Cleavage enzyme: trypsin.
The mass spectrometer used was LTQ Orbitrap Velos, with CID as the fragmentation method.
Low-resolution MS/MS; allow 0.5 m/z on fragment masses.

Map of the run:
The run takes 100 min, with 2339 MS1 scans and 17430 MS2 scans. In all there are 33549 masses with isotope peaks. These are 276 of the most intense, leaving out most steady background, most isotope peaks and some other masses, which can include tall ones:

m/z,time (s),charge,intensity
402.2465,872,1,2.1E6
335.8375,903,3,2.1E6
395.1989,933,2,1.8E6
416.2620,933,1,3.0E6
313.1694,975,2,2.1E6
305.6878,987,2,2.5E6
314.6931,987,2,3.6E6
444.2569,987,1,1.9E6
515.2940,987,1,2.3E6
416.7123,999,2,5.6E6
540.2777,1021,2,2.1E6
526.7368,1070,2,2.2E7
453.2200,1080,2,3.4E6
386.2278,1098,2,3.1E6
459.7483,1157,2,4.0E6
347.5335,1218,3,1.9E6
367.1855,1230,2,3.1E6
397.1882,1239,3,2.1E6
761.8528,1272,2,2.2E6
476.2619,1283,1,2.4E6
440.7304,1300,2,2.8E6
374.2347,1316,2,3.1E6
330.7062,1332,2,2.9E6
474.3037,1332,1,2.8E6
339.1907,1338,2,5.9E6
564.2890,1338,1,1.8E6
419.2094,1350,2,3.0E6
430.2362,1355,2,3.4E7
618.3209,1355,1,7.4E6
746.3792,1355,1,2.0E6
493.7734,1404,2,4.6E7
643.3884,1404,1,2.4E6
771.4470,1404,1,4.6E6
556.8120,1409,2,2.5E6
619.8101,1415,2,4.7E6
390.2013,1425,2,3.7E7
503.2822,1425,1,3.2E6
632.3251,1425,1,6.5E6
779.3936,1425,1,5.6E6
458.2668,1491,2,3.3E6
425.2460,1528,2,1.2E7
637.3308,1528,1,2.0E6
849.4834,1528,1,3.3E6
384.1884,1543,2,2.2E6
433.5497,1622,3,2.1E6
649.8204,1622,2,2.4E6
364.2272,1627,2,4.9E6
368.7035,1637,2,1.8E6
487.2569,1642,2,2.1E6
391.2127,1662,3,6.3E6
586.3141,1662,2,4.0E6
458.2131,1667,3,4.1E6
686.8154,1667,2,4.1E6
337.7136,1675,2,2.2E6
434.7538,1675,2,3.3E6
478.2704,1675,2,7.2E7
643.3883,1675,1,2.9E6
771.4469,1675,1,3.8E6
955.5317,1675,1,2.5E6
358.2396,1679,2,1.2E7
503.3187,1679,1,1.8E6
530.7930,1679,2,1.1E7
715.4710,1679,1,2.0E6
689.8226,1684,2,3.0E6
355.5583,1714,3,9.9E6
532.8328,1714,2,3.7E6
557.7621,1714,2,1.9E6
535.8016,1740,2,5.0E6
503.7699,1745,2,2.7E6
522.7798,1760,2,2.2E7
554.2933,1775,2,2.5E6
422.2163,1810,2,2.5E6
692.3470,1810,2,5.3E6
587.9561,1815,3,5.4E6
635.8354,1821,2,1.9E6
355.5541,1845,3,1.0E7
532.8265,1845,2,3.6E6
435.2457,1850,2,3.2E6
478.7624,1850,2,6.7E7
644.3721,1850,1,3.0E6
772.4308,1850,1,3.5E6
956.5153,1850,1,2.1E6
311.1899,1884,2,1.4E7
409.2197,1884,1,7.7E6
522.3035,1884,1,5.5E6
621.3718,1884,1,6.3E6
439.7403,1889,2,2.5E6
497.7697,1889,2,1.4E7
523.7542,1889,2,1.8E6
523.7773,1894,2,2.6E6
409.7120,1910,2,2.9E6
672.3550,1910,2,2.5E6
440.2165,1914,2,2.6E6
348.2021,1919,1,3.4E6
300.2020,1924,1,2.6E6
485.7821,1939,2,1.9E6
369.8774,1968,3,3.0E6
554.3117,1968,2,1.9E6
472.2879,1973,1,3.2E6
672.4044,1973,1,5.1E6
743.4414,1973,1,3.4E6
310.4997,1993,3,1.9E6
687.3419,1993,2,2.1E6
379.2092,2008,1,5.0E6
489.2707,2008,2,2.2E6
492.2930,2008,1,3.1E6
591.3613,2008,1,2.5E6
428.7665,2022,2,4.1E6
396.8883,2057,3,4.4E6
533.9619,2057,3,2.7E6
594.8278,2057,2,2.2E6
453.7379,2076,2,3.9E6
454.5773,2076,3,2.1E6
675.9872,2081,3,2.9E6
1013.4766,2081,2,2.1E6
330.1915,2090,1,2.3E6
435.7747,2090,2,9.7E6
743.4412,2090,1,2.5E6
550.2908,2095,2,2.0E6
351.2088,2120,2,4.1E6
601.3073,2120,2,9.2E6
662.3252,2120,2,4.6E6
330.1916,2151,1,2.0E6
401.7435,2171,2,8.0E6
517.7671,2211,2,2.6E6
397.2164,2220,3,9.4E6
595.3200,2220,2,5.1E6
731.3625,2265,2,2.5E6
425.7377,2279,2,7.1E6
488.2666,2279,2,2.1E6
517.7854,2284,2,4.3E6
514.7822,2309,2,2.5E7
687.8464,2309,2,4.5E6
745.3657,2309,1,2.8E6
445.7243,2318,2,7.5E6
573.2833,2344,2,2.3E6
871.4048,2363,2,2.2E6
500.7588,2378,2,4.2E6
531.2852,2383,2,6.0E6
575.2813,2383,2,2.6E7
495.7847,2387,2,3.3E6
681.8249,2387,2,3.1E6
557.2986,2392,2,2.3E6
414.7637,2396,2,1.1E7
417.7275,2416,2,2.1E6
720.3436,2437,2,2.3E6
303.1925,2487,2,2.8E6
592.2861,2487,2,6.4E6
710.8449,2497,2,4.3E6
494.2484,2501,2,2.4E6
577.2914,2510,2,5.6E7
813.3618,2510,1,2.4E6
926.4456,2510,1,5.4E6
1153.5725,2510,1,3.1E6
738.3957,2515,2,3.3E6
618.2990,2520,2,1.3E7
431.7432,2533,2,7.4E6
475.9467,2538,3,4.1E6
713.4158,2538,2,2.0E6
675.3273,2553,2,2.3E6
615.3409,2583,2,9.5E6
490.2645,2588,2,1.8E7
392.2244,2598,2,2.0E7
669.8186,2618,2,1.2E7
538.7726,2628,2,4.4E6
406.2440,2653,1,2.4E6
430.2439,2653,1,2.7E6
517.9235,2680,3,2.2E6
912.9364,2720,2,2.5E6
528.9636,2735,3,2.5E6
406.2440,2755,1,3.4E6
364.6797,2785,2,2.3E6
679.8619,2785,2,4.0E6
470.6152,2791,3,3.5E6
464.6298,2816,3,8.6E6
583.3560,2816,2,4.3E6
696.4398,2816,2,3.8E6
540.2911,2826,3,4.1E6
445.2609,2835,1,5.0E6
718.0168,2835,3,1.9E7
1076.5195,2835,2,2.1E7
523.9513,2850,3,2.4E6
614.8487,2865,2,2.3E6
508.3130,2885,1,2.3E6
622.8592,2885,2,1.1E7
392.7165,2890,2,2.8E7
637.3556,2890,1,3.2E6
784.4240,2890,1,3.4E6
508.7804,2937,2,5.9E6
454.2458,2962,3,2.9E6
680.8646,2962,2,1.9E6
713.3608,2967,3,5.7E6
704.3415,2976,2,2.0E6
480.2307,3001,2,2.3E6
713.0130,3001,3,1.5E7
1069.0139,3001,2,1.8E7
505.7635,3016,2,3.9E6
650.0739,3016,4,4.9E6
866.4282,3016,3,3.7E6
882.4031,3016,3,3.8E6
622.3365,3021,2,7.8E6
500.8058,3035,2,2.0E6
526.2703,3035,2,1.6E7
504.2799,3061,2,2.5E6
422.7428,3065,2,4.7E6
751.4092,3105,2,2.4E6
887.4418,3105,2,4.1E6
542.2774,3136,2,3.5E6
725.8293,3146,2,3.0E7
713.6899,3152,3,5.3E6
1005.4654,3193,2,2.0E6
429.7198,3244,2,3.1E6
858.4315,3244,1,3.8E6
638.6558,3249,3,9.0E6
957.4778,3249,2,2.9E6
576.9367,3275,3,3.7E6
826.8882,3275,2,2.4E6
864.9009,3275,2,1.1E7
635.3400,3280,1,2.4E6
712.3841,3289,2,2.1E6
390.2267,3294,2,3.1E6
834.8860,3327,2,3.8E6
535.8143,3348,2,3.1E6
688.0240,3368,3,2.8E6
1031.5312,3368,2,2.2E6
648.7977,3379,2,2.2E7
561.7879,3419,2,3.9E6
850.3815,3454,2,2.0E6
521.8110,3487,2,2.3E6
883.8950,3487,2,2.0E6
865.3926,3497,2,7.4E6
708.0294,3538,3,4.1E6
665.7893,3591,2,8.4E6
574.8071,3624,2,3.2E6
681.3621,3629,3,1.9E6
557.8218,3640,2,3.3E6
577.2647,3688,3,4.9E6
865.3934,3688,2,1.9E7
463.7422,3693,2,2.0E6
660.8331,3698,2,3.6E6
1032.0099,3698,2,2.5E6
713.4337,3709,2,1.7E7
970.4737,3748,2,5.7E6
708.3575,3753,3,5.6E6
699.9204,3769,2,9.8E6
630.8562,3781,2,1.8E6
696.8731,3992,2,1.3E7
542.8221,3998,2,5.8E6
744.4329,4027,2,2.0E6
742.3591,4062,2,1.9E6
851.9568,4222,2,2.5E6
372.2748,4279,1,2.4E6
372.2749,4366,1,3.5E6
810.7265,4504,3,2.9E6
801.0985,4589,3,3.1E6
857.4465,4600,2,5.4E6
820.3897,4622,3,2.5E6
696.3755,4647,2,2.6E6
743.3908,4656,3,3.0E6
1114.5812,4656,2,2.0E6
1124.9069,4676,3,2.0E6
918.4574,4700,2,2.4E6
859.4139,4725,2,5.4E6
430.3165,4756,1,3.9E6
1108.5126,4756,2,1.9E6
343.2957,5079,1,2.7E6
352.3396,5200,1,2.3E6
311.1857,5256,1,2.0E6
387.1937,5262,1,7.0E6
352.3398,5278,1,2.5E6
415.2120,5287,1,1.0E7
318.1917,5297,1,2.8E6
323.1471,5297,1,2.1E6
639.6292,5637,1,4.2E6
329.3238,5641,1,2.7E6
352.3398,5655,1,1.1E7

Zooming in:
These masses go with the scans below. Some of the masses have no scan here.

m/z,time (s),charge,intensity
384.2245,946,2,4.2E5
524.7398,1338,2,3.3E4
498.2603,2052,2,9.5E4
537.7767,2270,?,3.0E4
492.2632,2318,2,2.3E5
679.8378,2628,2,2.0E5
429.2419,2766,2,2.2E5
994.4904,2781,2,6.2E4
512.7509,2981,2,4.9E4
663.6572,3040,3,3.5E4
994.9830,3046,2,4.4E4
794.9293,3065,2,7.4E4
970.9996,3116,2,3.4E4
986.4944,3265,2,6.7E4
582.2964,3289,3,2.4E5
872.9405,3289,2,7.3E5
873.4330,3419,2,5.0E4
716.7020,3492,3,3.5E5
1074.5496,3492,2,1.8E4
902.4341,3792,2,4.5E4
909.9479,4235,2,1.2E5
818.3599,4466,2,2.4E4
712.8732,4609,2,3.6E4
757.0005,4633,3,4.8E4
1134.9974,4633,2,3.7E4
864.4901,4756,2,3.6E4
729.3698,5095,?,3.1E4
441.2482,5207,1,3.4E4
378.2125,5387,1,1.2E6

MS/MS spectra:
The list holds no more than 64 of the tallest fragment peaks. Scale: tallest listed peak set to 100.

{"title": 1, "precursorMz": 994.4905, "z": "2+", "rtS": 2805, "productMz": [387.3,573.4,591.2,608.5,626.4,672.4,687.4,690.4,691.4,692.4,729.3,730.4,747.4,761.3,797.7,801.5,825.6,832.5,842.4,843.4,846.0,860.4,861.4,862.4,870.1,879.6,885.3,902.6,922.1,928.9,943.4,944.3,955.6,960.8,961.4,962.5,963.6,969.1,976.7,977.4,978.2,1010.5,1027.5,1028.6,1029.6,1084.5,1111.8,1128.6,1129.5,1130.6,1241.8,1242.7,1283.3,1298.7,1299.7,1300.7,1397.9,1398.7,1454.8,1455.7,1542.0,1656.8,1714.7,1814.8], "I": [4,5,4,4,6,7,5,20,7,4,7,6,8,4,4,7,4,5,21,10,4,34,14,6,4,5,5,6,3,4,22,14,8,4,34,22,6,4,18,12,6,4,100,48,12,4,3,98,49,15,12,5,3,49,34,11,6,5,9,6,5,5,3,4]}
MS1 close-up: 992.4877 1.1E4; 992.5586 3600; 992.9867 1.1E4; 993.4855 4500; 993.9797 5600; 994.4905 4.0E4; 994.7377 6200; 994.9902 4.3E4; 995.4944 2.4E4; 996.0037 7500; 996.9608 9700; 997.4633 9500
Identified fragments: y_9 = 1027.5, y_10 = 1128.6, y_12 = 1298.7, y_10 13C = 1129.5, y_9 13C = 1028.6, b_9 = 860.4, b_10 = 961.4, y_12 13C = 1299.7, b_10-H2O = 943.4, b_10 13C = 962.5, b_9-H2O = 842.4, b_7 = 690.4, b_9 13C = 861.4, b_10-H2O 13C = 944.3, y_11 = 1241.8, b_9-H2O 13C = 843.4, y_14 = 1454.8, b_8 = 747.4, b_7 13C = 691.4, b_8-H2O = 729.3, y_7 = 801.5, b_7-H2O = 672.4, y_13 = 1397.9, y_17²⁺ = 902.6, y_5 = 573.4, y_11 13C = 1242.7, y_6 = 687.4, a_9 = 832.5, y_16 = 1656.8, b_6 = 591.2, y_3 = 387.3, y_9-NH3 = 1010.5, b_17 = 1714.7
Top candidate: AIM(ox)DSGVGITPENNGEIVR
Confidence: 99%

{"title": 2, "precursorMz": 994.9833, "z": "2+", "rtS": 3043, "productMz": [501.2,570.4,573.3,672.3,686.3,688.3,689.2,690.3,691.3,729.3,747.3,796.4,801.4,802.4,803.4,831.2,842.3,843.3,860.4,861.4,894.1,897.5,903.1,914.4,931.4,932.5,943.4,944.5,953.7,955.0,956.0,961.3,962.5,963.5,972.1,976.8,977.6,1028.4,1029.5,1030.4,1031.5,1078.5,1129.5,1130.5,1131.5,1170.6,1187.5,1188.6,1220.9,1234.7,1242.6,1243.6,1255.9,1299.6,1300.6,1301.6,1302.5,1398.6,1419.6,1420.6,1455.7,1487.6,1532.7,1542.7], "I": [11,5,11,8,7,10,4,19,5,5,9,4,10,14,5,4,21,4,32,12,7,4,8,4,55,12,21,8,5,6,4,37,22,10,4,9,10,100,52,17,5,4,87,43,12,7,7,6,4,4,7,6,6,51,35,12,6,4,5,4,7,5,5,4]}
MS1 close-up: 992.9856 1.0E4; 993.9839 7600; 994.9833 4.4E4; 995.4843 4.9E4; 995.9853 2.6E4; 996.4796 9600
Against scan 1, this peptide measures about 0.99 Da heavier. Recurring here: that scan's b_7, b_8, b_9, b_10 and y_5.
Identified fragments: y_9 = 1028.4, y_10 = 1129.5, y_8 = 931.4, y_9 13C = 1029.5, y_12 = 1299.6, y_10 13C = 1130.5, b_10 = 961.3, y_12 13C = 1300.6, b_9 = 860.4, b_10 13C = 962.5, b_10-H2O = 943.4, b_9-H2O = 842.3, b_7 = 690.3, y_7 = 802.4, y_8 13C = 932.5, b_9 13C = 861.4, y_5 = 573.3, y_6 = 688.3, b_8 = 747.3, b_10-H2O 13C = 944.5, y_17²⁺ = 903.1, b_7-H2O = 672.3, y_14 = 1455.7, b_12 = 1187.5, y_11 = 1242.6, y_11 13C = 1243.6, b_12 13C = 1188.6, b_7 13C = 691.3, y_7 13C = 803.4, b_8-H2O = 729.3, y_6 13C = 689.2, y_15 = 1542.7, b_9-H2O 13C = 843.3, y_8-NH3 = 914.4
Top candidate: AIM(ox)DSGVGITPENN(deam)GEIVR
Confidence: 90%

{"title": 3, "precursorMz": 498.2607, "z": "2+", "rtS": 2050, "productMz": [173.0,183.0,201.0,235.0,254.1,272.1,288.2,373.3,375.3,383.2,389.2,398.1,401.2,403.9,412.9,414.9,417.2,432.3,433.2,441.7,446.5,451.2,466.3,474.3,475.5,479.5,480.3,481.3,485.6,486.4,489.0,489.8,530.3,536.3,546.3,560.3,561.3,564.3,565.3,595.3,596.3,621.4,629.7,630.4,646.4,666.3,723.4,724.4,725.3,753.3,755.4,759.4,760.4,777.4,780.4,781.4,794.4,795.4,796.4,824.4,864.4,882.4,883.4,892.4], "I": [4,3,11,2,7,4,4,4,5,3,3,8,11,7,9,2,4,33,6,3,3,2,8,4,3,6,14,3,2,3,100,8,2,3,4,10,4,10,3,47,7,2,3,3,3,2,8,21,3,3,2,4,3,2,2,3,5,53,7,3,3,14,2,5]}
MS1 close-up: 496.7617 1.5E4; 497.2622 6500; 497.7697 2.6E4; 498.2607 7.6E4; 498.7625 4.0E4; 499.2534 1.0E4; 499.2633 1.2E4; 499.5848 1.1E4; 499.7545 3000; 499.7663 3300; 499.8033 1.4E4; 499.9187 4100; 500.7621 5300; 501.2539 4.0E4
Identified fragments: precursor-H2O²⁺ = 489.0, y_7 = 795.4, y_5 = 595.3, y_4 = 432.3, y_6 = 724.4, y_8 = 882.4, b_2 = 201.0, b_4 = 401.2, b_5 = 564.3, b_3-H2O = 254.1, y_5 13C = 596.3, y_7 13C = 796.4, y_4 13C = 433.2, y_3 = 375.3, b_5-H2O = 546.3, a_2 = 173.0, b_3 = 272.1, y_2 = 288.2, a_5 = 536.3, b_2-H2O = 183.0, b_5 13C = 565.3, y_6 13C = 725.3, y_8-H2O = 864.4, b_4-H2O = 383.2, b_6 = 621.4, y_8 13C = 883.4, y_7-H2O = 777.4
Top candidate: LSAQ(deam)YGSLR
Confidence: 99%

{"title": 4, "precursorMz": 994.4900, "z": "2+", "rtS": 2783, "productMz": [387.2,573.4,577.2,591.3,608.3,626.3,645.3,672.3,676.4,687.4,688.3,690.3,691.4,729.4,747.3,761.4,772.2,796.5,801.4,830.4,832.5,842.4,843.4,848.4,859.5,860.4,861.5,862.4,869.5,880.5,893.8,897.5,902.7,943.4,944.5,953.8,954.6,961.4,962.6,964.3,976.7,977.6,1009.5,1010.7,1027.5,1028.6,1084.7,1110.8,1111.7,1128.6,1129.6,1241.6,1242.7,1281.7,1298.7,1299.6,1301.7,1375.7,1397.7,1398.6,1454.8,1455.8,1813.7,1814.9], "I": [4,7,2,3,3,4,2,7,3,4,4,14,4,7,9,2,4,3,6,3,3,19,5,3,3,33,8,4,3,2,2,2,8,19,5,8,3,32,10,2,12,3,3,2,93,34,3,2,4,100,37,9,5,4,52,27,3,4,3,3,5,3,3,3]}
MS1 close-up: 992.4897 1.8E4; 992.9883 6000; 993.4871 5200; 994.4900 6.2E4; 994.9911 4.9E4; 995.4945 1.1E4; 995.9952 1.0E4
Same precursor as scan 1 and at about the same time. The peaks in common include that scan's y_5, y_6, y_7, y_9, y_10, y_11, y_12 and y_14.
Identified fragments: y_10 = 1128.6, y_9 = 1027.5, y_12 = 1298.7, y_10 13C = 1129.6, y_9 13C = 1028.6, b_9 = 860.4, b_10 = 961.4, y_12 13C = 1299.6, b_9-H2O = 842.4, b_10-H2O = 943.4, b_7 = 690.3, b_10 13C = 962.6, y_11 = 1241.6, b_8 = 747.3, b_9 13C = 861.5, b_8-H2O = 729.4, b_7-H2O = 672.3, y_5 = 573.4, y_7 = 801.4, b_10-H2O 13C = 944.5, y_11 13C = 1242.7, b_9-H2O 13C = 843.4, y_14 = 1454.8, y_12-NH3 = 1281.7, y_6 = 687.4, b_7 13C = 691.4, y_3 = 387.2, b_14-NH3 = 1398.6, b_18 = 1813.7, a_9 = 832.5, y_14 13C = 1455.8, b_6 = 591.3, b_18 13C = 1814.9, y_9-H2O = 1009.5, b_13 = 1301.7
Top candidate: AIM(ox)DSGVGITPENNGEIVR
Confidence: 99%

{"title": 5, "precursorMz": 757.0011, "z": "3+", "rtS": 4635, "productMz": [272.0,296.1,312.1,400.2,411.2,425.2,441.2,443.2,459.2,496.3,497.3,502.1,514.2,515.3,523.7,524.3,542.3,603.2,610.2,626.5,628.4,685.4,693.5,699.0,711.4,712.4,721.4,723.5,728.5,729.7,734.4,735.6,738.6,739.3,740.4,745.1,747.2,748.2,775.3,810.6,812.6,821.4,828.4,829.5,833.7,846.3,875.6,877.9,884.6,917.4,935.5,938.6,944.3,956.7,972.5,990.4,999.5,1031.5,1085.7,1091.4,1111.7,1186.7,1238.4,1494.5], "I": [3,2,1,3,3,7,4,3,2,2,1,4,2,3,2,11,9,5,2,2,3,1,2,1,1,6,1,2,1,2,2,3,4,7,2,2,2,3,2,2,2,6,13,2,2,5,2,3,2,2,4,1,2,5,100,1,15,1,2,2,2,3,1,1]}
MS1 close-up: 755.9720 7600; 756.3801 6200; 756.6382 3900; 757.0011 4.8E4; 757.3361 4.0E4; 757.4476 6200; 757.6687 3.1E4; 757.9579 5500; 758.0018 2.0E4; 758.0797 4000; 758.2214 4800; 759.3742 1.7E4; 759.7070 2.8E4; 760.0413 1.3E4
Identified fragments: b_18²⁺ = 999.5, y_7-H2O = 828.4, b_15²⁺ = 821.4, y_7 = 846.3, b_6 = 603.2, b_17²⁺ = 935.5, b_5 = 502.1, y_5 = 628.4, y_2 = 272.0, y_4 = 515.3, b_16²⁺ = 877.9, y_3 = 400.2, y_6 = 775.3, b_10 = 1091.4, y_7-H2O 13C = 829.5
Top candidate: DPM(ox)AATPEDFFNAAM(ox)LDQPR
Confidence: 99%

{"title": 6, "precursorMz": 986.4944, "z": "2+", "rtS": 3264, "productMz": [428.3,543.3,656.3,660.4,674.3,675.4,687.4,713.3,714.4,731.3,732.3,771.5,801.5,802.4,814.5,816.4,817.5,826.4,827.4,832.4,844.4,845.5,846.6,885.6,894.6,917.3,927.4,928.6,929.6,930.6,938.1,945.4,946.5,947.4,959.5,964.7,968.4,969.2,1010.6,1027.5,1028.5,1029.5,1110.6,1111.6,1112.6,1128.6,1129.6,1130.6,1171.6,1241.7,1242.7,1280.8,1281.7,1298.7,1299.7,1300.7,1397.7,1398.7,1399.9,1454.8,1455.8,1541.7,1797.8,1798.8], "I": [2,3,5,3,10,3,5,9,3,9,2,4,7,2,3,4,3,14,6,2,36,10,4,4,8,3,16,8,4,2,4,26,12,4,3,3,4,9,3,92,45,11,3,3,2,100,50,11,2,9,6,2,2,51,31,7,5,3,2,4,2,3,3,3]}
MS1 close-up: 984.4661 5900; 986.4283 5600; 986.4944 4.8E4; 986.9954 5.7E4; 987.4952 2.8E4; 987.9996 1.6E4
Against scan 4, this peptide measures about 15.99 Da lighter. The peaks in common include scan 4's y_6, y_7, y_9, y_10, y_11, y_12 and y_14. Shifted by that mass: scan 4's b_7 to 674.3, b_8 to 731.3, b_9 to 844.4, b_10 to 945.4, b_18 to 1797.8.
Identified fragments: y_10 = 1128.6, y_9 = 1027.5, y_12 = 1298.7, y_10 13C = 1129.6, y_9 13C = 1028.5, b_9 = 844.4, y_12 13C = 1299.7, b_10 = 945.4, b_10-H2O = 927.4, b_9-H2O = 826.4, b_10 13C = 946.5, b_7 = 674.3, b_9 13C = 845.5, b_8 = 731.3, b_8-H2O = 713.3, y_11 = 1241.7, b_10-H2O 13C = 928.6, y_17²⁺ = 894.6, y_7 = 801.5, y_11 13C = 1242.7, b_9-H2O 13C = 827.4, y_6 = 687.4, y_13 = 1397.7, b_7-H2O = 656.3, y_15²⁺ = 771.5, y_14 = 1454.8, a_9 = 816.4, y_15 = 1541.7, y_10-NH3 = 1111.6, y_10-H2O = 1110.6, b_18 13C = 1798.8, y_9-NH3 = 1010.6, b_18 = 1797.8, b_7 13C = 675.4, y_13 13C = 1398.7, b_8-H2O 13C = 714.4, y_12-H2O = 1280.8, y_10-NH3 13C = 1112.6, y_14 13C = 1455.8, b_12 = 1171.6, y_7 13C = 802.4, b_8 13C = 732.3
Top candidate: AIMDSGVGITPENNGEIVR
Confidence: 99%

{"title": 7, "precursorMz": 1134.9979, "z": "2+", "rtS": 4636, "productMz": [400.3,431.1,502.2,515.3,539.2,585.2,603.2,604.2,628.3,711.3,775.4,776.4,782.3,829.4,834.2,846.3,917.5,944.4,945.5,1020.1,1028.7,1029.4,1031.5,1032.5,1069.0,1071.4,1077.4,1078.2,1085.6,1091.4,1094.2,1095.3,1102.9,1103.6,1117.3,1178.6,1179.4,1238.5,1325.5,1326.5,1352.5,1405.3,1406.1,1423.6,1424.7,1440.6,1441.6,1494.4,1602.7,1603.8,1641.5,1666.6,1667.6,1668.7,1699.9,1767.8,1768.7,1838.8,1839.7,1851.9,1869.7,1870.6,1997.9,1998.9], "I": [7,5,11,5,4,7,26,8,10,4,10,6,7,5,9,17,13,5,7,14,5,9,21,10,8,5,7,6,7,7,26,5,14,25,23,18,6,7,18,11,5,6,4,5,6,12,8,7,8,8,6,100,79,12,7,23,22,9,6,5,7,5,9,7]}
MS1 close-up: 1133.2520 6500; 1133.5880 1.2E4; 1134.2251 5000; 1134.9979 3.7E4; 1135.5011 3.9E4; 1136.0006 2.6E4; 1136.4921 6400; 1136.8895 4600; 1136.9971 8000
Same neutral mass as scan 5, in a different charge state and at about the same time. The peaks in common include scan 5's b_5, b_6, b_10, y_3, y_4, y_5, y_6 and y_7.
Identified fragments: y_14 = 1666.6, y_14 13C = 1667.6, b_6 = 603.2, y_15 = 1767.8, y_15 13C = 1768.7, y_9 = 1031.5, y_11 = 1325.5, y_10 = 1178.6, y_7 = 846.3, y_18-H2O²⁺ = 1020.1, y_8 = 917.5, y_12 = 1440.6, y_11 13C = 1326.5, b_5 = 502.2, y_5 = 628.3, y_6 = 775.4, y_9 13C = 1032.5, b_18 = 1997.9, y_18²⁺ = 1029.4, y_16 = 1838.8, y_14²⁺ = 834.2, y_12 13C = 1441.6, b_6 13C = 604.2, y_3 = 400.3, b_6-H2O = 585.2, y_19²⁺ = 1077.4, b_10 = 1091.4, b_11 = 1238.5, b_17 = 1869.7, b_18 13C = 1998.9, y_10 13C = 1179.4, y_6 13C = 776.4, y_16 13C = 1839.7, b_17 13C = 1870.6, b_17-H2O = 1851.9, b_13 = 1423.6, b_12 = 1352.5, b_4 = 431.1, y_4 = 515.3, b_9 = 944.4
Top candidate: DPM(ox)AATPEDFFNAAM(ox)LDQPR
Confidence: 99%

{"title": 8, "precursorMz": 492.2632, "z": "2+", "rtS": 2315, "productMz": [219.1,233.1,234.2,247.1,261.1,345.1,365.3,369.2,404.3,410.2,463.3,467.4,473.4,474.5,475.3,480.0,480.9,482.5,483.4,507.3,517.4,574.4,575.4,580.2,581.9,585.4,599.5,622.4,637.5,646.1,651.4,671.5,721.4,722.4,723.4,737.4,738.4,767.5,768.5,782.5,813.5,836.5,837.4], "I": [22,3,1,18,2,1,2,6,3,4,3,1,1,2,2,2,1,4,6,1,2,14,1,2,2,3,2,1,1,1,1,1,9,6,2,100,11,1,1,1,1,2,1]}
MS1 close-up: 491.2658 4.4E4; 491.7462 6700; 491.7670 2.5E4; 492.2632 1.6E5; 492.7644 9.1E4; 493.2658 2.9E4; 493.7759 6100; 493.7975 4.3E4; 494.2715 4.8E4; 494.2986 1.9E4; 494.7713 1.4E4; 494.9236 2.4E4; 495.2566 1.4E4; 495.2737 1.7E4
Identified fragments: y_6 = 737.4, a_2 = 219.1, b_2 = 247.1, y_5 = 574.4, y_6 13C = 738.4, y_6²⁺ = 369.2, precursor-H2O²⁺ = 483.4, b_3 = 410.2, y_5 13C = 575.4
Top candidate: M(ox)VYVKAQ(deam)K
Confidence: 85%
Other possibilities: anything else (15%)

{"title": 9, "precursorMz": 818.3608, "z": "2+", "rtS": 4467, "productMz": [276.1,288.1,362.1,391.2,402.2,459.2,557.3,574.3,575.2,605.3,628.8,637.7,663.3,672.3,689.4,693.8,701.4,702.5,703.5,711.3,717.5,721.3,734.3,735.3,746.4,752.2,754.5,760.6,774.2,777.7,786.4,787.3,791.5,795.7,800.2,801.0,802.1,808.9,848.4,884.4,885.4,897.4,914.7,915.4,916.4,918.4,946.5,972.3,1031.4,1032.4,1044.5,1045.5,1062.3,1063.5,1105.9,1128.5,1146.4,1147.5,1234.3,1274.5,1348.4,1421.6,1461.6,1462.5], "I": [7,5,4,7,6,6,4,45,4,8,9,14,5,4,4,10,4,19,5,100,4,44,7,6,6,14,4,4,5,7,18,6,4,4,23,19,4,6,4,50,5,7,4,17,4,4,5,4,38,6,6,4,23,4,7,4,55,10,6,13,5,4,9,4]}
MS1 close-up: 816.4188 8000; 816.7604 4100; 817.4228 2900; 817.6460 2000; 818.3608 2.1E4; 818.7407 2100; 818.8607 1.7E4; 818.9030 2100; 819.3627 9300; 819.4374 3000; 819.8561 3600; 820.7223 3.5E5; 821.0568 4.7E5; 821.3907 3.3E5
Identified fragments: y_11²⁺ = 711.3, y_9 = 1146.4, y_7 = 884.4, y_5 = 574.3, y_6 = 721.3, y_8 = 1031.4, b_8 = 1062.3, y_11-H2O²⁺ = 702.5, b_7 = 915.4, b_6 = 752.2, y_10²⁺ = 637.7, y_10 = 1274.5, y_9 13C = 1147.5, y_10-H2O²⁺ = 628.8, b_12 = 1461.6, b_5 = 605.3, b_6-H2O = 734.3, b_7-H2O = 897.4, b_8-H2O = 1044.5, y_3 = 402.2, b_10 = 1234.3, y_4 = 459.2, y_8 13C = 1032.4, y_7 13C = 885.4, b_11 = 1348.4, y_2 = 288.1, b_8 13C = 1063.5, b_3 = 362.1, y_5-NH3 = 557.3, y_11 = 1421.6, b_12 13C = 1462.5, b_7 13C = 916.4, y_9-H2O = 1128.5, y_5 13C = 575.2
Top candidate: DVFQDFYM(ox)N(deam)GNLR
Confidence: 98%

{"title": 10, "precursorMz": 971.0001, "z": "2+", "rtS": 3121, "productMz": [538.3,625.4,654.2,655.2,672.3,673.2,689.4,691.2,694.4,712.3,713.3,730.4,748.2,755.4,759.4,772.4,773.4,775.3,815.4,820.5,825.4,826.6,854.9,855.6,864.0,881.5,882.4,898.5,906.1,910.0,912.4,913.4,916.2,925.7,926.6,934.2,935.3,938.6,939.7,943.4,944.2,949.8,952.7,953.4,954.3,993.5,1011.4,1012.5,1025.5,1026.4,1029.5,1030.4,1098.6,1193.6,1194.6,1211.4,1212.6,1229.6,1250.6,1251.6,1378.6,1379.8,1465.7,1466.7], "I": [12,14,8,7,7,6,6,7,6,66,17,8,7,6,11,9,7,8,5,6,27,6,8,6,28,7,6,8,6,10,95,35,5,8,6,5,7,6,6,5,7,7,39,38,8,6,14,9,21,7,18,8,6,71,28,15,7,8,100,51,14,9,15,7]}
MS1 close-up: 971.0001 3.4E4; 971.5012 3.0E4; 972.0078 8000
Identified fragments: y_12 = 1250.6, y_8 = 912.4, y_11 = 1193.6, y_6 = 712.3, y_12 13C = 1251.6, y_8 13C = 913.4, y_17²⁺ = 864.0, y_11 13C = 1194.6, y_7 = 825.4, y_9 = 1025.5, b_11 = 1029.5, y_6 13C = 713.3, y_14 = 1465.7, y_13 = 1378.6, b_11-H2O = 1011.4, y_5 = 625.4, y_4 = 538.3, y_13 13C = 1379.8, b_11 13C = 1030.4, b_13 = 1229.6, b_8-H2O = 730.4, b_10-H2O = 898.5, y_9 13C = 1026.4, b_8 = 748.2, y_14 13C = 1466.7, b_7 = 691.2, y_16²⁺ = 820.5, b_12-H2O = 1098.6, y_7 13C = 826.6, b_10 = 916.2
Top candidate: TLSSSSQGPALSISSSIYR
Confidence: 99%

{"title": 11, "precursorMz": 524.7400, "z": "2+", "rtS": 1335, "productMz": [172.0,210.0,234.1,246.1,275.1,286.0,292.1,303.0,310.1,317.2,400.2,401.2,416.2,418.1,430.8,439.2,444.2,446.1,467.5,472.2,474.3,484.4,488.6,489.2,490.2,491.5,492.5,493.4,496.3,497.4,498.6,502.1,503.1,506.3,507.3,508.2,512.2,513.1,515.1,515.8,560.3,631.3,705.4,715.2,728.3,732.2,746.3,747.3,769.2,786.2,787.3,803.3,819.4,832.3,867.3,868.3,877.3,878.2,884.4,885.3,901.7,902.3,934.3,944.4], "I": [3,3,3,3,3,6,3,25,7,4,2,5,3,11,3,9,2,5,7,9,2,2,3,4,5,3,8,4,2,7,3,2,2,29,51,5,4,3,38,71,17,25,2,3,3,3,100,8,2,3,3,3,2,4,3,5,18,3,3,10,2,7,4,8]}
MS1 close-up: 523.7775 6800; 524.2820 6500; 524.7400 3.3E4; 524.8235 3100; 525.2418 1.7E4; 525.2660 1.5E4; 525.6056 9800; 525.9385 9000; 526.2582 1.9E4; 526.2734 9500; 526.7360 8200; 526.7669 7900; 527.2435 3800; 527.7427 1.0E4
Identified fragments: y_7 = 746.3, precursor-H2O²⁺ = 515.8, b_3 = 303.0, y_6 = 631.3, y_8 = 877.3, y_5 = 560.3, b_4 = 418.1, b_9-NH3 = 885.3, y_8²⁺ = 439.2, b_5-NH3 = 472.2, y_7 13C = 747.3, b_9 = 902.3, b_3-NH3 = 286.0, b_4-NH3 = 401.2, y_4 = 446.1, y_9 = 934.3, y_3 = 317.2, b_5 = 489.2, y_2 = 246.1, b_8-NH3 = 786.2, y_7-H2O = 728.3, b_8 = 803.3, b_9-H2O = 884.4, b_7-NH3 = 715.2, b_2 = 172.0, b_7 = 732.2, y_8 13C = 878.2, a_3 = 275.1, b_4-H2O = 400.2
Top candidate: NGMDANEAVK
Confidence: 99%

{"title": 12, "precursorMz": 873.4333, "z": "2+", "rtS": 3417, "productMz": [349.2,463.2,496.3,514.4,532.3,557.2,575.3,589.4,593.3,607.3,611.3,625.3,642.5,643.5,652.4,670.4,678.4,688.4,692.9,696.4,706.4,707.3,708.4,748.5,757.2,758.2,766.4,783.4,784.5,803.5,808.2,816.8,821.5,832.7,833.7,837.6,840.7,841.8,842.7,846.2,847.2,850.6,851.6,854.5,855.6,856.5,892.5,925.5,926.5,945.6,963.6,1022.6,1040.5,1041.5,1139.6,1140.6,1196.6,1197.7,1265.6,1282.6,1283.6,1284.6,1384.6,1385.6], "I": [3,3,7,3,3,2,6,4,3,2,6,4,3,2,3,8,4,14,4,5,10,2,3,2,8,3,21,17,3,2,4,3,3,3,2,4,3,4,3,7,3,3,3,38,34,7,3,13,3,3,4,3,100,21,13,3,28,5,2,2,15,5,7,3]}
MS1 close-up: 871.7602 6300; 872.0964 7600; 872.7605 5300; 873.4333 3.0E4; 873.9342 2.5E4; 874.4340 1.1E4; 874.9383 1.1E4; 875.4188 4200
Identified fragments: y_10 = 1040.5, y_8 = 854.5, y_12 = 1196.6, y_10 13C = 1041.5, y_7-NH3 or y_15²⁺ = 766.4, y_7 = 783.4, y_13 = 1283.6, b_7-H2O = 688.4, y_9 = 925.5, y_11 = 1139.6, b_7 = 706.4, y_14 = 1384.6, y_4 = 496.3, y_12 13C = 1197.7, y_13 13C = 1284.6, y_6 = 696.4, b_10 = 963.6, y_5 = 625.3, b_6-H2O = 589.4, y_14²⁺ = 692.9, b_8 = 821.5, b_5-H2O = 532.3, y_9 13C = 926.5, y_13²⁺ = 642.5, y_3 = 349.2, b_9 = 892.5, y_11 13C = 1140.6, y_7 13C = 784.5, y_14 13C = 1385.6, b_8-H2O = 803.5, y_13-H2O = 1265.6, b_7 13C = 707.3
Top candidate: ITFTSGVN(deam)AASAEFTTK
Confidence: 99%

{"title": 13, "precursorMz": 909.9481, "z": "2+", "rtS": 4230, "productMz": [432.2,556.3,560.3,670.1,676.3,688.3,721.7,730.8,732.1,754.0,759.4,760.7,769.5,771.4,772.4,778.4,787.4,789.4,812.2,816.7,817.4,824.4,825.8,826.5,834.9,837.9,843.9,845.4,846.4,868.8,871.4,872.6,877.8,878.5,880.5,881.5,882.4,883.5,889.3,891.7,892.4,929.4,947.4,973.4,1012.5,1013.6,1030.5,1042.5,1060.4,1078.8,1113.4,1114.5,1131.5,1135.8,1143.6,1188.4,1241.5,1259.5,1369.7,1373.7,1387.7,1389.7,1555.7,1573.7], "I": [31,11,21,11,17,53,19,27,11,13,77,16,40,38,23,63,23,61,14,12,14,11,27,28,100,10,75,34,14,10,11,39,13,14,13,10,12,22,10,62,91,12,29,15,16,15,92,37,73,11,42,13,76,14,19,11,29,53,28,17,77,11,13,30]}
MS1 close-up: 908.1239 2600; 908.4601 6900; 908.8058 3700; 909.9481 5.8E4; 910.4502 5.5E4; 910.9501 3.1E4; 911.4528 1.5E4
Identified fragments: y_11 = 1030.5, y_8 = 759.4, y_14 = 1387.7, b_11 = 1131.5, b_10 = 1060.4, b_7 = 789.4, b_13 = 1259.5, y_7 = 688.3, y_9 = 872.6, b_7-H2O = 771.4, b_4 = 432.2, b_16 = 1573.7, b_13-H2O = 1241.5, b_9 = 947.4, y_14-H2O = 1369.7, b_7-H2O 13C = 772.4, y_5 = 560.3, y_12 = 1143.6, b_14 = 1373.7, b_6 = 676.3, y_11-H2O = 1012.5, y_10 = 973.4, b_16-H2O = 1555.7, b_9-H2O = 929.4, b_12 = 1188.4
Top candidate: TNDTPM(ox)IGTLAGANSLLN
Confidence: 98%

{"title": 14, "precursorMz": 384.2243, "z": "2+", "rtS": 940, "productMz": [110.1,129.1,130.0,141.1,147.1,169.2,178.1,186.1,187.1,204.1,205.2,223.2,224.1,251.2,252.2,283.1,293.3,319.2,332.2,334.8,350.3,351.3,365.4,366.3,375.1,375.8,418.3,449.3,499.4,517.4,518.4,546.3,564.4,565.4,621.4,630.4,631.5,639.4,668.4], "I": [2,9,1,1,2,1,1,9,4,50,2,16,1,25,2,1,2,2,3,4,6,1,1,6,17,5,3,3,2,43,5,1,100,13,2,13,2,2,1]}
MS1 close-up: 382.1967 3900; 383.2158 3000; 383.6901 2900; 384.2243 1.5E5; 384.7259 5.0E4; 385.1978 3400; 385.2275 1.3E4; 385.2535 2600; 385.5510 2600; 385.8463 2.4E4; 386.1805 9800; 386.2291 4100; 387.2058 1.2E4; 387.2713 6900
Identified fragments: b_5 = 564.4, y_2 = 204.1, y_5 = 517.4, b_2 = 251.2, precursor-H2O²⁺ = 375.1, a_2 = 223.2, b_5 13C = 565.4, y_6 = 630.4, y_1-H2O = 129.1, y_2-H2O = 186.1, b_3 = 350.3, y_5 13C = 518.4, b_3-H2O = 332.2, b_4 = 449.3, y_4 = 418.3, b_6 = 621.4, y_6 13C = 631.5, b_3 13C = 351.3
Top candidate: HIVVDGK
Confidence: 99%

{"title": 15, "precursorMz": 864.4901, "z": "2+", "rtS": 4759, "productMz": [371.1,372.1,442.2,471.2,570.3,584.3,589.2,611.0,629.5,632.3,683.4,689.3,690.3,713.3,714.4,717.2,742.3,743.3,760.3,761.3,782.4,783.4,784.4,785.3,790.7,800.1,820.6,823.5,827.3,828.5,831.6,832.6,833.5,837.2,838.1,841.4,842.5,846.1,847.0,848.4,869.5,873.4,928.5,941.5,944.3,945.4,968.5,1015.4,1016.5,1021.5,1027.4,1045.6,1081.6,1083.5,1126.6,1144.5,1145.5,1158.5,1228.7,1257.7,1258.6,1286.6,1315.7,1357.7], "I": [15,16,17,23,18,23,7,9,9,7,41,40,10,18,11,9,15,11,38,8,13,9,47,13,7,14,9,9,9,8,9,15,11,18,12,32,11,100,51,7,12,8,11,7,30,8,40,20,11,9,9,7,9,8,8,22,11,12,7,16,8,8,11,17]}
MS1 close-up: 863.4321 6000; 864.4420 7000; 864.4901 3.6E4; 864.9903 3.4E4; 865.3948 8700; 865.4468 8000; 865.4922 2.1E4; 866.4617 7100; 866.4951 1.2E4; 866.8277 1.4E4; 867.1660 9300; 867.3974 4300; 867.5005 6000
Identified fragments: y_6 = 683.4, y_9 = 968.5, b_7 = 760.3, b_8-H2O = 841.4, y_5 = 570.3, b_13 = 1357.7, y_4 = 442.2, b_7-H2O = 742.3, y_3 = 371.1, y_15²⁺ = 800.1, y_7 = 782.4, y_8 = 869.5, b_11 = 1158.5, b_9-H2O = 928.5, y_12 = 1315.7, b_8-H2O 13C = 842.5, y_10 = 1081.6, b_10-H2O = 1027.4, b_12 = 1286.6, b_7 13C = 761.3, y_11 = 1228.7, b_10 = 1045.6
Top candidate: EGLLSM(ox)LVSVLQAPVR
Confidence: 99%

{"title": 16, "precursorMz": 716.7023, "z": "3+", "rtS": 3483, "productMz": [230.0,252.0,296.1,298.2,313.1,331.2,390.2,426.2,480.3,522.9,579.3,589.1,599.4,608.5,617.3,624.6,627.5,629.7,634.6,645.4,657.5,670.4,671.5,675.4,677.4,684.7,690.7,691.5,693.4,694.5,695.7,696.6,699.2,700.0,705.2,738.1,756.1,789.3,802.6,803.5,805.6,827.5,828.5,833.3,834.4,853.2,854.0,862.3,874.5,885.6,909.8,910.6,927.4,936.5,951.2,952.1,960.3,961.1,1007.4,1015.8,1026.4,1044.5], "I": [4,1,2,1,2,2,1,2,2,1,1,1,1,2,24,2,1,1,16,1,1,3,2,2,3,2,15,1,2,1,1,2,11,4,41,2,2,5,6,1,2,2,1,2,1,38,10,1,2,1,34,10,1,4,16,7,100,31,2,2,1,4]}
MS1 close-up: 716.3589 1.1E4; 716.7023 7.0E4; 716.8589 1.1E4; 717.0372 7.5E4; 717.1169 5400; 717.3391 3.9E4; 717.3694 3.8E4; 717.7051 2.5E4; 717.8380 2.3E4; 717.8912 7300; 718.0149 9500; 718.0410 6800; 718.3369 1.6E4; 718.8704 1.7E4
Identified fragments: y_17²⁺ = 960.3, y_15²⁺ = 853.2, y_16²⁺ = 909.8, y_17-H2O²⁺ = 951.2, y_14²⁺ = 802.6, b_2 = 230.0, y_13²⁺ = 738.1, b_4-H2O = 426.2, y_7 = 827.5, y_7 13C = 828.5
Top candidate: TQTITENIYASVTHNISQK
Confidence: 90%

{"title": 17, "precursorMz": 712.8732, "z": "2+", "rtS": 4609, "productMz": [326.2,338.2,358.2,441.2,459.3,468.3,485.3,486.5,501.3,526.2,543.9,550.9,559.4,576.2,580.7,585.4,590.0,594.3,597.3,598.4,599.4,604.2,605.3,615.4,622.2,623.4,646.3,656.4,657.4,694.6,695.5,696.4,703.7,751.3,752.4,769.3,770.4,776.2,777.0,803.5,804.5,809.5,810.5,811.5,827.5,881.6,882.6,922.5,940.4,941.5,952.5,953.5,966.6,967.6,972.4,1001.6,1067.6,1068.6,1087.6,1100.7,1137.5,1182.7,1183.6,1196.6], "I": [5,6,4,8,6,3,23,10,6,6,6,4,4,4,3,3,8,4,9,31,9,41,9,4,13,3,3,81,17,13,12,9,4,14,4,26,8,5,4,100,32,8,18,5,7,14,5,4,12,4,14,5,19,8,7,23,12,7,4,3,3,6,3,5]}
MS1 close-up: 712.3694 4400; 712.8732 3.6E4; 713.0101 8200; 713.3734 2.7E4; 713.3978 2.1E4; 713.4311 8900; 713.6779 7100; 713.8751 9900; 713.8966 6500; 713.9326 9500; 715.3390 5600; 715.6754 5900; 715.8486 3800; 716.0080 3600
Identified fragments: y_7 = 803.5, y_6 = 656.4, b_5-H2O = 604.2, y_7 13C = 804.5, b_6 = 769.3, y_8 = 966.6, y_6 13C = 657.4, b_6-H2O = 751.3, b_5 = 622.2, y_9 = 1067.6, b_5-H2O 13C = 605.3, b_6 13C = 770.4, y_8 13C = 967.6, b_4-H2O = 441.2, y_9 13C = 1068.6, b_4 = 459.3, y_10 = 1196.6, y_5 = 559.4, b_3 = 358.2, a_5 = 594.3, b_6-H2O 13C = 752.4, b_10 = 1137.5, b_5 13C = 623.4
Top candidate: DIETYFPSAILR
Confidence: 99%

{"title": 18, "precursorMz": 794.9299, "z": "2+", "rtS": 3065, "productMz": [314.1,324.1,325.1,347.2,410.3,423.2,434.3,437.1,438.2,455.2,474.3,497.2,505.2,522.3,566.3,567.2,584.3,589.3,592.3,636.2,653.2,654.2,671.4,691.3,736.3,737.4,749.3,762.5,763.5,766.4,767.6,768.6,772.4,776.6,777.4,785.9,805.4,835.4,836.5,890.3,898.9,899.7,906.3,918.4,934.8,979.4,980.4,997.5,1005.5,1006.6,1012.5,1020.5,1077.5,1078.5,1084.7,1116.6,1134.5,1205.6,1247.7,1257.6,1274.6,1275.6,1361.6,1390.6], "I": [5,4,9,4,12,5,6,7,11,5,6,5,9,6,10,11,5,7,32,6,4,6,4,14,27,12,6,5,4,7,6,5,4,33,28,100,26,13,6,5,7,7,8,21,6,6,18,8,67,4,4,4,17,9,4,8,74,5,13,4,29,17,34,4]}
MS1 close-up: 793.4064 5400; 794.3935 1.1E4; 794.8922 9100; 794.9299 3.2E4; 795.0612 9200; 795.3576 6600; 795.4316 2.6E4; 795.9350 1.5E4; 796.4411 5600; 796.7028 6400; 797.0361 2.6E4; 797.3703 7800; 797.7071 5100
Identified fragments: precursor-H2O²⁺ = 785.9, y_11 = 1134.5, y_10 = 1005.5, y_13 = 1361.6, y_6 = 592.3, y_8 = 805.4, y_9 = 918.4, b_9-NH3 = 980.4, y_7 = 691.3, y_12 = 1247.7, b_4-NH3 = 438.2, b_5-NH3 = 567.2, b_5-H2O = 566.3, y_5 = 505.2, b_3-NH3 = 325.1, b_9 = 997.5, y_11-H2O = 1116.6, b_7-H2O = 766.4, b_4-H2O = 437.1, b_9-H2O = 979.4, y_4 = 434.3, b_6-NH3 = 654.2, a_3 = 314.1, b_5 = 584.3, b_4 = 455.2, y_10 13C = 1006.6, b_3-H2O = 324.1, b_6 = 671.4, y_3 = 347.2, b_6-H2O = 653.2
Top candidate: QVNIESLNVSASSIK
Confidence: 99%

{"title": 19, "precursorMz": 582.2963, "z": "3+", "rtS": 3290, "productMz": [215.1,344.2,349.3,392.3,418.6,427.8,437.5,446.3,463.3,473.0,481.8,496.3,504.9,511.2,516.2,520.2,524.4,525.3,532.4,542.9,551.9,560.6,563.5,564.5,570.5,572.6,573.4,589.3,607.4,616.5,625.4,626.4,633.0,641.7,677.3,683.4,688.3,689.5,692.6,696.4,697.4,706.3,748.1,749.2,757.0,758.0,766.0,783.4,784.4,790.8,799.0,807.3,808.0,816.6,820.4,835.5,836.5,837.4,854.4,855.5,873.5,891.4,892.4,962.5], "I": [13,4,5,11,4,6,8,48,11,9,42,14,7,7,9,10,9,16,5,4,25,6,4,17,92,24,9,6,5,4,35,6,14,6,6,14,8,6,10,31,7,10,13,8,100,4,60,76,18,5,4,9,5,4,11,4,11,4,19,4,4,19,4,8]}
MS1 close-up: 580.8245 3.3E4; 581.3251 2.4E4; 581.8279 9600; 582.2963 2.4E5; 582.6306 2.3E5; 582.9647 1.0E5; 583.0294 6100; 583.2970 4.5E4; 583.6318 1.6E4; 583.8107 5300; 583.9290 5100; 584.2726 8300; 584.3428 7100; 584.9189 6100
Against scan 12, this peptide measures about 0.98 Da lighter. The peaks in common include that scan's b_7, y_3, y_4, y_5, y_6, y_7, y_8 and y_14²⁺.
Identified fragments: y_15-H2O²⁺ = 757.0, y_7 = 783.4, y_15²⁺ = 766.0, b_9²⁺ = 446.3, b_10²⁺ = 481.8, y_5 = 625.4, y_6 = 696.4, b_12-H2O²⁺ = 551.9, y_8 = 854.4, b_9 = 891.4, y_7 13C = 784.4, b_11²⁺ = 525.3, y_13-H2O²⁺ = 633.0, y_4 = 496.3, y_14-H2O²⁺ = 683.4, b_2 = 215.1, y_7²⁺ = 392.3, b_8 = 820.4, b_4 or y_9²⁺ = 463.3, y_10²⁺ = 520.2, y_14²⁺ = 692.6, b_7 = 706.3, b_10-H2O²⁺ = 473.0, b_10 = 962.5, b_7-H2O = 688.3, y_6 13C = 697.4, y_13²⁺ = 641.7, y_8²⁺ = 427.8, y_5 13C = 626.4, y_3 = 349.3, b_5-H2O = 532.4, y_8 13C = 855.5, b_9 13C = 892.4, y_16²⁺ = 816.6, b_3-H2O = 344.2, b_9-H2O = 873.5
Top candidate: ITFTSGVNAASAEFTTK
Confidence: 99%

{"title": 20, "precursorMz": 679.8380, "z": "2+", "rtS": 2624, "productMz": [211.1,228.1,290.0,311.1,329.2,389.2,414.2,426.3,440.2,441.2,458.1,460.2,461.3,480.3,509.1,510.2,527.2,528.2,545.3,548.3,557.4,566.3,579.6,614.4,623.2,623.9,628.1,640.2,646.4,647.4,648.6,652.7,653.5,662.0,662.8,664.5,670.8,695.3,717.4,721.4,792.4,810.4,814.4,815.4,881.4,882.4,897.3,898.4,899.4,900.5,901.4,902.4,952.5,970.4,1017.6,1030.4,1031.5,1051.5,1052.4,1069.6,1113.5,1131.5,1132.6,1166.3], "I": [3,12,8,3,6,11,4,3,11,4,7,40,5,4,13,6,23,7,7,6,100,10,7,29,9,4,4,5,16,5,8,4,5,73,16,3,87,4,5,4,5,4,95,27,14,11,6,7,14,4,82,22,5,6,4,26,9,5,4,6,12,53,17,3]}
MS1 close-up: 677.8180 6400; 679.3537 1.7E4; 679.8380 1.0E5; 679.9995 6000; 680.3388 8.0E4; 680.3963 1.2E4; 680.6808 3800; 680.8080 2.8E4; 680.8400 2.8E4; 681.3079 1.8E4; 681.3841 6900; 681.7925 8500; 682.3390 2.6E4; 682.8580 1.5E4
Identified fragments: y_10-H2O²⁺ = 557.4, y_7 = 814.4, precursor-H2O²⁺ = 670.8, y_8 = 901.4, y_10 = 1131.5, y_4 = 460.2, y_7 13C = 815.4, y_9 = 1030.4, b_5-H2O = 527.2, y_8 13C = 902.4, y_10 13C = 1132.6, y_5 = 646.4, b_8 = 899.4, b_8-H2O = 881.4, b_2 = 228.1, y_10-H2O = 1113.5, b_4-H2O = 440.2, y_3 = 389.2, y_10²⁺ = 566.3, y_11²⁺ = 623.2, y_9 13C = 1031.5, y_2 = 290.0, b_4 = 458.1, b_5 = 545.3, b_9 = 970.4, b_3 = 329.2, b_10 = 1069.6, y_4 13C = 461.3, y_6 = 717.4, b_10-H2O = 1051.5, y_5 13C = 647.4, b_9-H2O = 952.5, b_8 13C = 900.5, b_7-H2O = 695.3, b_3-H2O = 311.1, b_2-NH3 = 211.1
Top candidate: INTESPAWAVDR
Confidence: 99%

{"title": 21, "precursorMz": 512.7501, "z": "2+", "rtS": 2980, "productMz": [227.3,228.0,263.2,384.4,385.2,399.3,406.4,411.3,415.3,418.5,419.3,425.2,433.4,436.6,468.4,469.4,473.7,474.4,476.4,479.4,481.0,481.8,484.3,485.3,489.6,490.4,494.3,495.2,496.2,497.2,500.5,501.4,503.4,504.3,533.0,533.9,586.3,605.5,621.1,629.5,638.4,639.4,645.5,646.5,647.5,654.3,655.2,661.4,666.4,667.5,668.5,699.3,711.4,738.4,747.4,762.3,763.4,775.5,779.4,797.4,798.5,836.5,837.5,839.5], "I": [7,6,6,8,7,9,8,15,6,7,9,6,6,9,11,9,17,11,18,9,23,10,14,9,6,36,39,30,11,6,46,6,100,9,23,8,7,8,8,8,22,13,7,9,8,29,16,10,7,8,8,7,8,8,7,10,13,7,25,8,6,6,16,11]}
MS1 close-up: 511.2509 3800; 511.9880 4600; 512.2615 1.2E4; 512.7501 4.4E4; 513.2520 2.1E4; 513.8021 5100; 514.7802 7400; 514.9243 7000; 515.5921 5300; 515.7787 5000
Identified fragments: none made
Top candidate: no peptide assigned

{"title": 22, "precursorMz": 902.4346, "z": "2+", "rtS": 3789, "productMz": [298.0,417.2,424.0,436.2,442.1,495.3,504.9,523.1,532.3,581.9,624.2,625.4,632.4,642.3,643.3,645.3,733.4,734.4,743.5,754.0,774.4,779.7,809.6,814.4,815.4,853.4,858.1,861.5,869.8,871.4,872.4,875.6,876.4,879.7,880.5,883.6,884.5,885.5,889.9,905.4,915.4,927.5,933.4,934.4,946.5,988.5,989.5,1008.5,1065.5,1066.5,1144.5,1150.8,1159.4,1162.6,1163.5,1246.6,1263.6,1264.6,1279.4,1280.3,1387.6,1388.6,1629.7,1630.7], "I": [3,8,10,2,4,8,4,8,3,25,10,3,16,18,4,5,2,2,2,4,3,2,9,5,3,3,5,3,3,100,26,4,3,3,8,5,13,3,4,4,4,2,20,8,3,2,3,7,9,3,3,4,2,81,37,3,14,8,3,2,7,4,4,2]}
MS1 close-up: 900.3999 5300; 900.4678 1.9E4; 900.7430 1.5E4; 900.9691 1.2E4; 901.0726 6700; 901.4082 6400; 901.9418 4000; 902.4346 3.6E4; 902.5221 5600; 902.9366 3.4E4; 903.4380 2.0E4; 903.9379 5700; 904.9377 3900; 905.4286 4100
Identified fragments: y_7 = 871.4, y_10 = 1162.6, y_10 13C = 1163.5, y_7 13C = 872.4, y_10²⁺ = 581.9, b_9 = 933.4, b_6 = 642.3, y_11²⁺ = 632.4, y_11 = 1263.6, b_4-H2O = 424.0, b_6-H2O = 624.2, y_9 = 1065.5, b_5-H2O = 523.1, b_9 13C = 934.4, y_11 13C = 1264.6, y_3 = 417.2, b_13 = 1387.6, y_8 = 1008.5, y_5 = 645.3, y_8²⁺ = 504.9, a_9 = 905.4, b_4 = 442.1, y_14²⁺ = 754.0, b_9-H2O = 915.4, b_13 13C = 1388.6, b_6 13C = 643.3, b_15 = 1629.7, y_7-H2O = 853.4, y_11-NH3 = 1246.6, y_9 13C = 1066.5, b_2 = 298.0, y_4 = 532.3, y_6 = 774.4, y_10-H2O = 1144.5, b_15 13C = 1630.7, b_11 = 1159.4
Top candidate: (pyro)-QWGSVTPGHPELDLER
Confidence: 99%

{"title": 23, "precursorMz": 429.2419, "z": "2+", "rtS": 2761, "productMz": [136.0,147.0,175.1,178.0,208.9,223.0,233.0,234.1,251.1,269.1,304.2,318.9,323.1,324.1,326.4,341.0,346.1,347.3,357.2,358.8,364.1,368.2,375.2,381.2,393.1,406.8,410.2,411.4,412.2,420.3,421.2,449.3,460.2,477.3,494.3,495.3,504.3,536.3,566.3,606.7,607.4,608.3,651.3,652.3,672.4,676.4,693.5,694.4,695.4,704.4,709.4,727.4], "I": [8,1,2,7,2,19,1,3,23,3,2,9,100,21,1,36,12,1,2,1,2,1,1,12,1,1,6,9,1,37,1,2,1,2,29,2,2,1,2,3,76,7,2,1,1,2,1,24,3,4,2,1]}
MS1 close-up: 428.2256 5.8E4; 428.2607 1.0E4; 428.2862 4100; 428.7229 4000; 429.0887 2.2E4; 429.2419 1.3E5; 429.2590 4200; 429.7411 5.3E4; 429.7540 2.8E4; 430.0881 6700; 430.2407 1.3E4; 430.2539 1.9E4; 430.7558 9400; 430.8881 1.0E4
Identified fragments: y_5 = 607.4, precursor-H2O²⁺ = 420.3, y_4 = 494.3, y_6 = 694.4, b_2 = 251.1, a_2 = 223.0, y_3 = 381.2, b_3-H2O = 346.1, y_5 13C = 608.3, y_2 = 234.1, y_6 13C = 695.4, y_6-H2O = 676.4, y_4 13C = 495.3
Top candidate: YSIIFSK
Confidence: 99%

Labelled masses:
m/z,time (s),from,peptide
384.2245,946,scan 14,HIVVDGK
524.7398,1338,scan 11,NGMDANEAVK
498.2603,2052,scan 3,LSAQ(deam)YGSLR
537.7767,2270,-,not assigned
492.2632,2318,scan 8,M(ox)VYVKAQ(deam)K
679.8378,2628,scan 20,INTESPAWAVDR
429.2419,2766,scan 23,YSIIFSK
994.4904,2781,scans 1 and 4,AIM(ox)DSGVGITPENNGEIVR
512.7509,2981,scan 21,not assigned
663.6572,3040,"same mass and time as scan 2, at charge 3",AIM(ox)DSGVGITPENN(deam)GEIVR
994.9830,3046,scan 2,AIM(ox)DSGVGITPENN(deam)GEIVR
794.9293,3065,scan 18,QVNIESLNVSASSIK
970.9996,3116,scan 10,TLSSSSQGPALSISSSIYR
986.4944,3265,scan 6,AIMDSGVGITPENNGEIVR
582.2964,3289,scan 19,ITFTSGVNAASAEFTTK
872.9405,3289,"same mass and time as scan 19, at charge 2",ITFTSGVNAASAEFTTK
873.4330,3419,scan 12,ITFTSGVN(deam)AASAEFTTK
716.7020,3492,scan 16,TQTITENIYASVTHNISQK
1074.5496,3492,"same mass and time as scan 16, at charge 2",TQTITENIYASVTHNISQK
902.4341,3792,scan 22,(pyro)-QWGSVTPGHPELDLER
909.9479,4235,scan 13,TNDTPM(ox)IGTLAGANSLLN
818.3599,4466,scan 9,DVFQDFYM(ox)N(deam)GNLR
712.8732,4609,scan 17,DIETYFPSAILR
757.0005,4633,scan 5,DPM(ox)AATPEDFFNAAM(ox)LDQPR
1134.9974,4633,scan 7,DPM(ox)AATPEDFFNAAM(ox)LDQPR
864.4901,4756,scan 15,EGLLSM(ox)LVSVLQAPVR
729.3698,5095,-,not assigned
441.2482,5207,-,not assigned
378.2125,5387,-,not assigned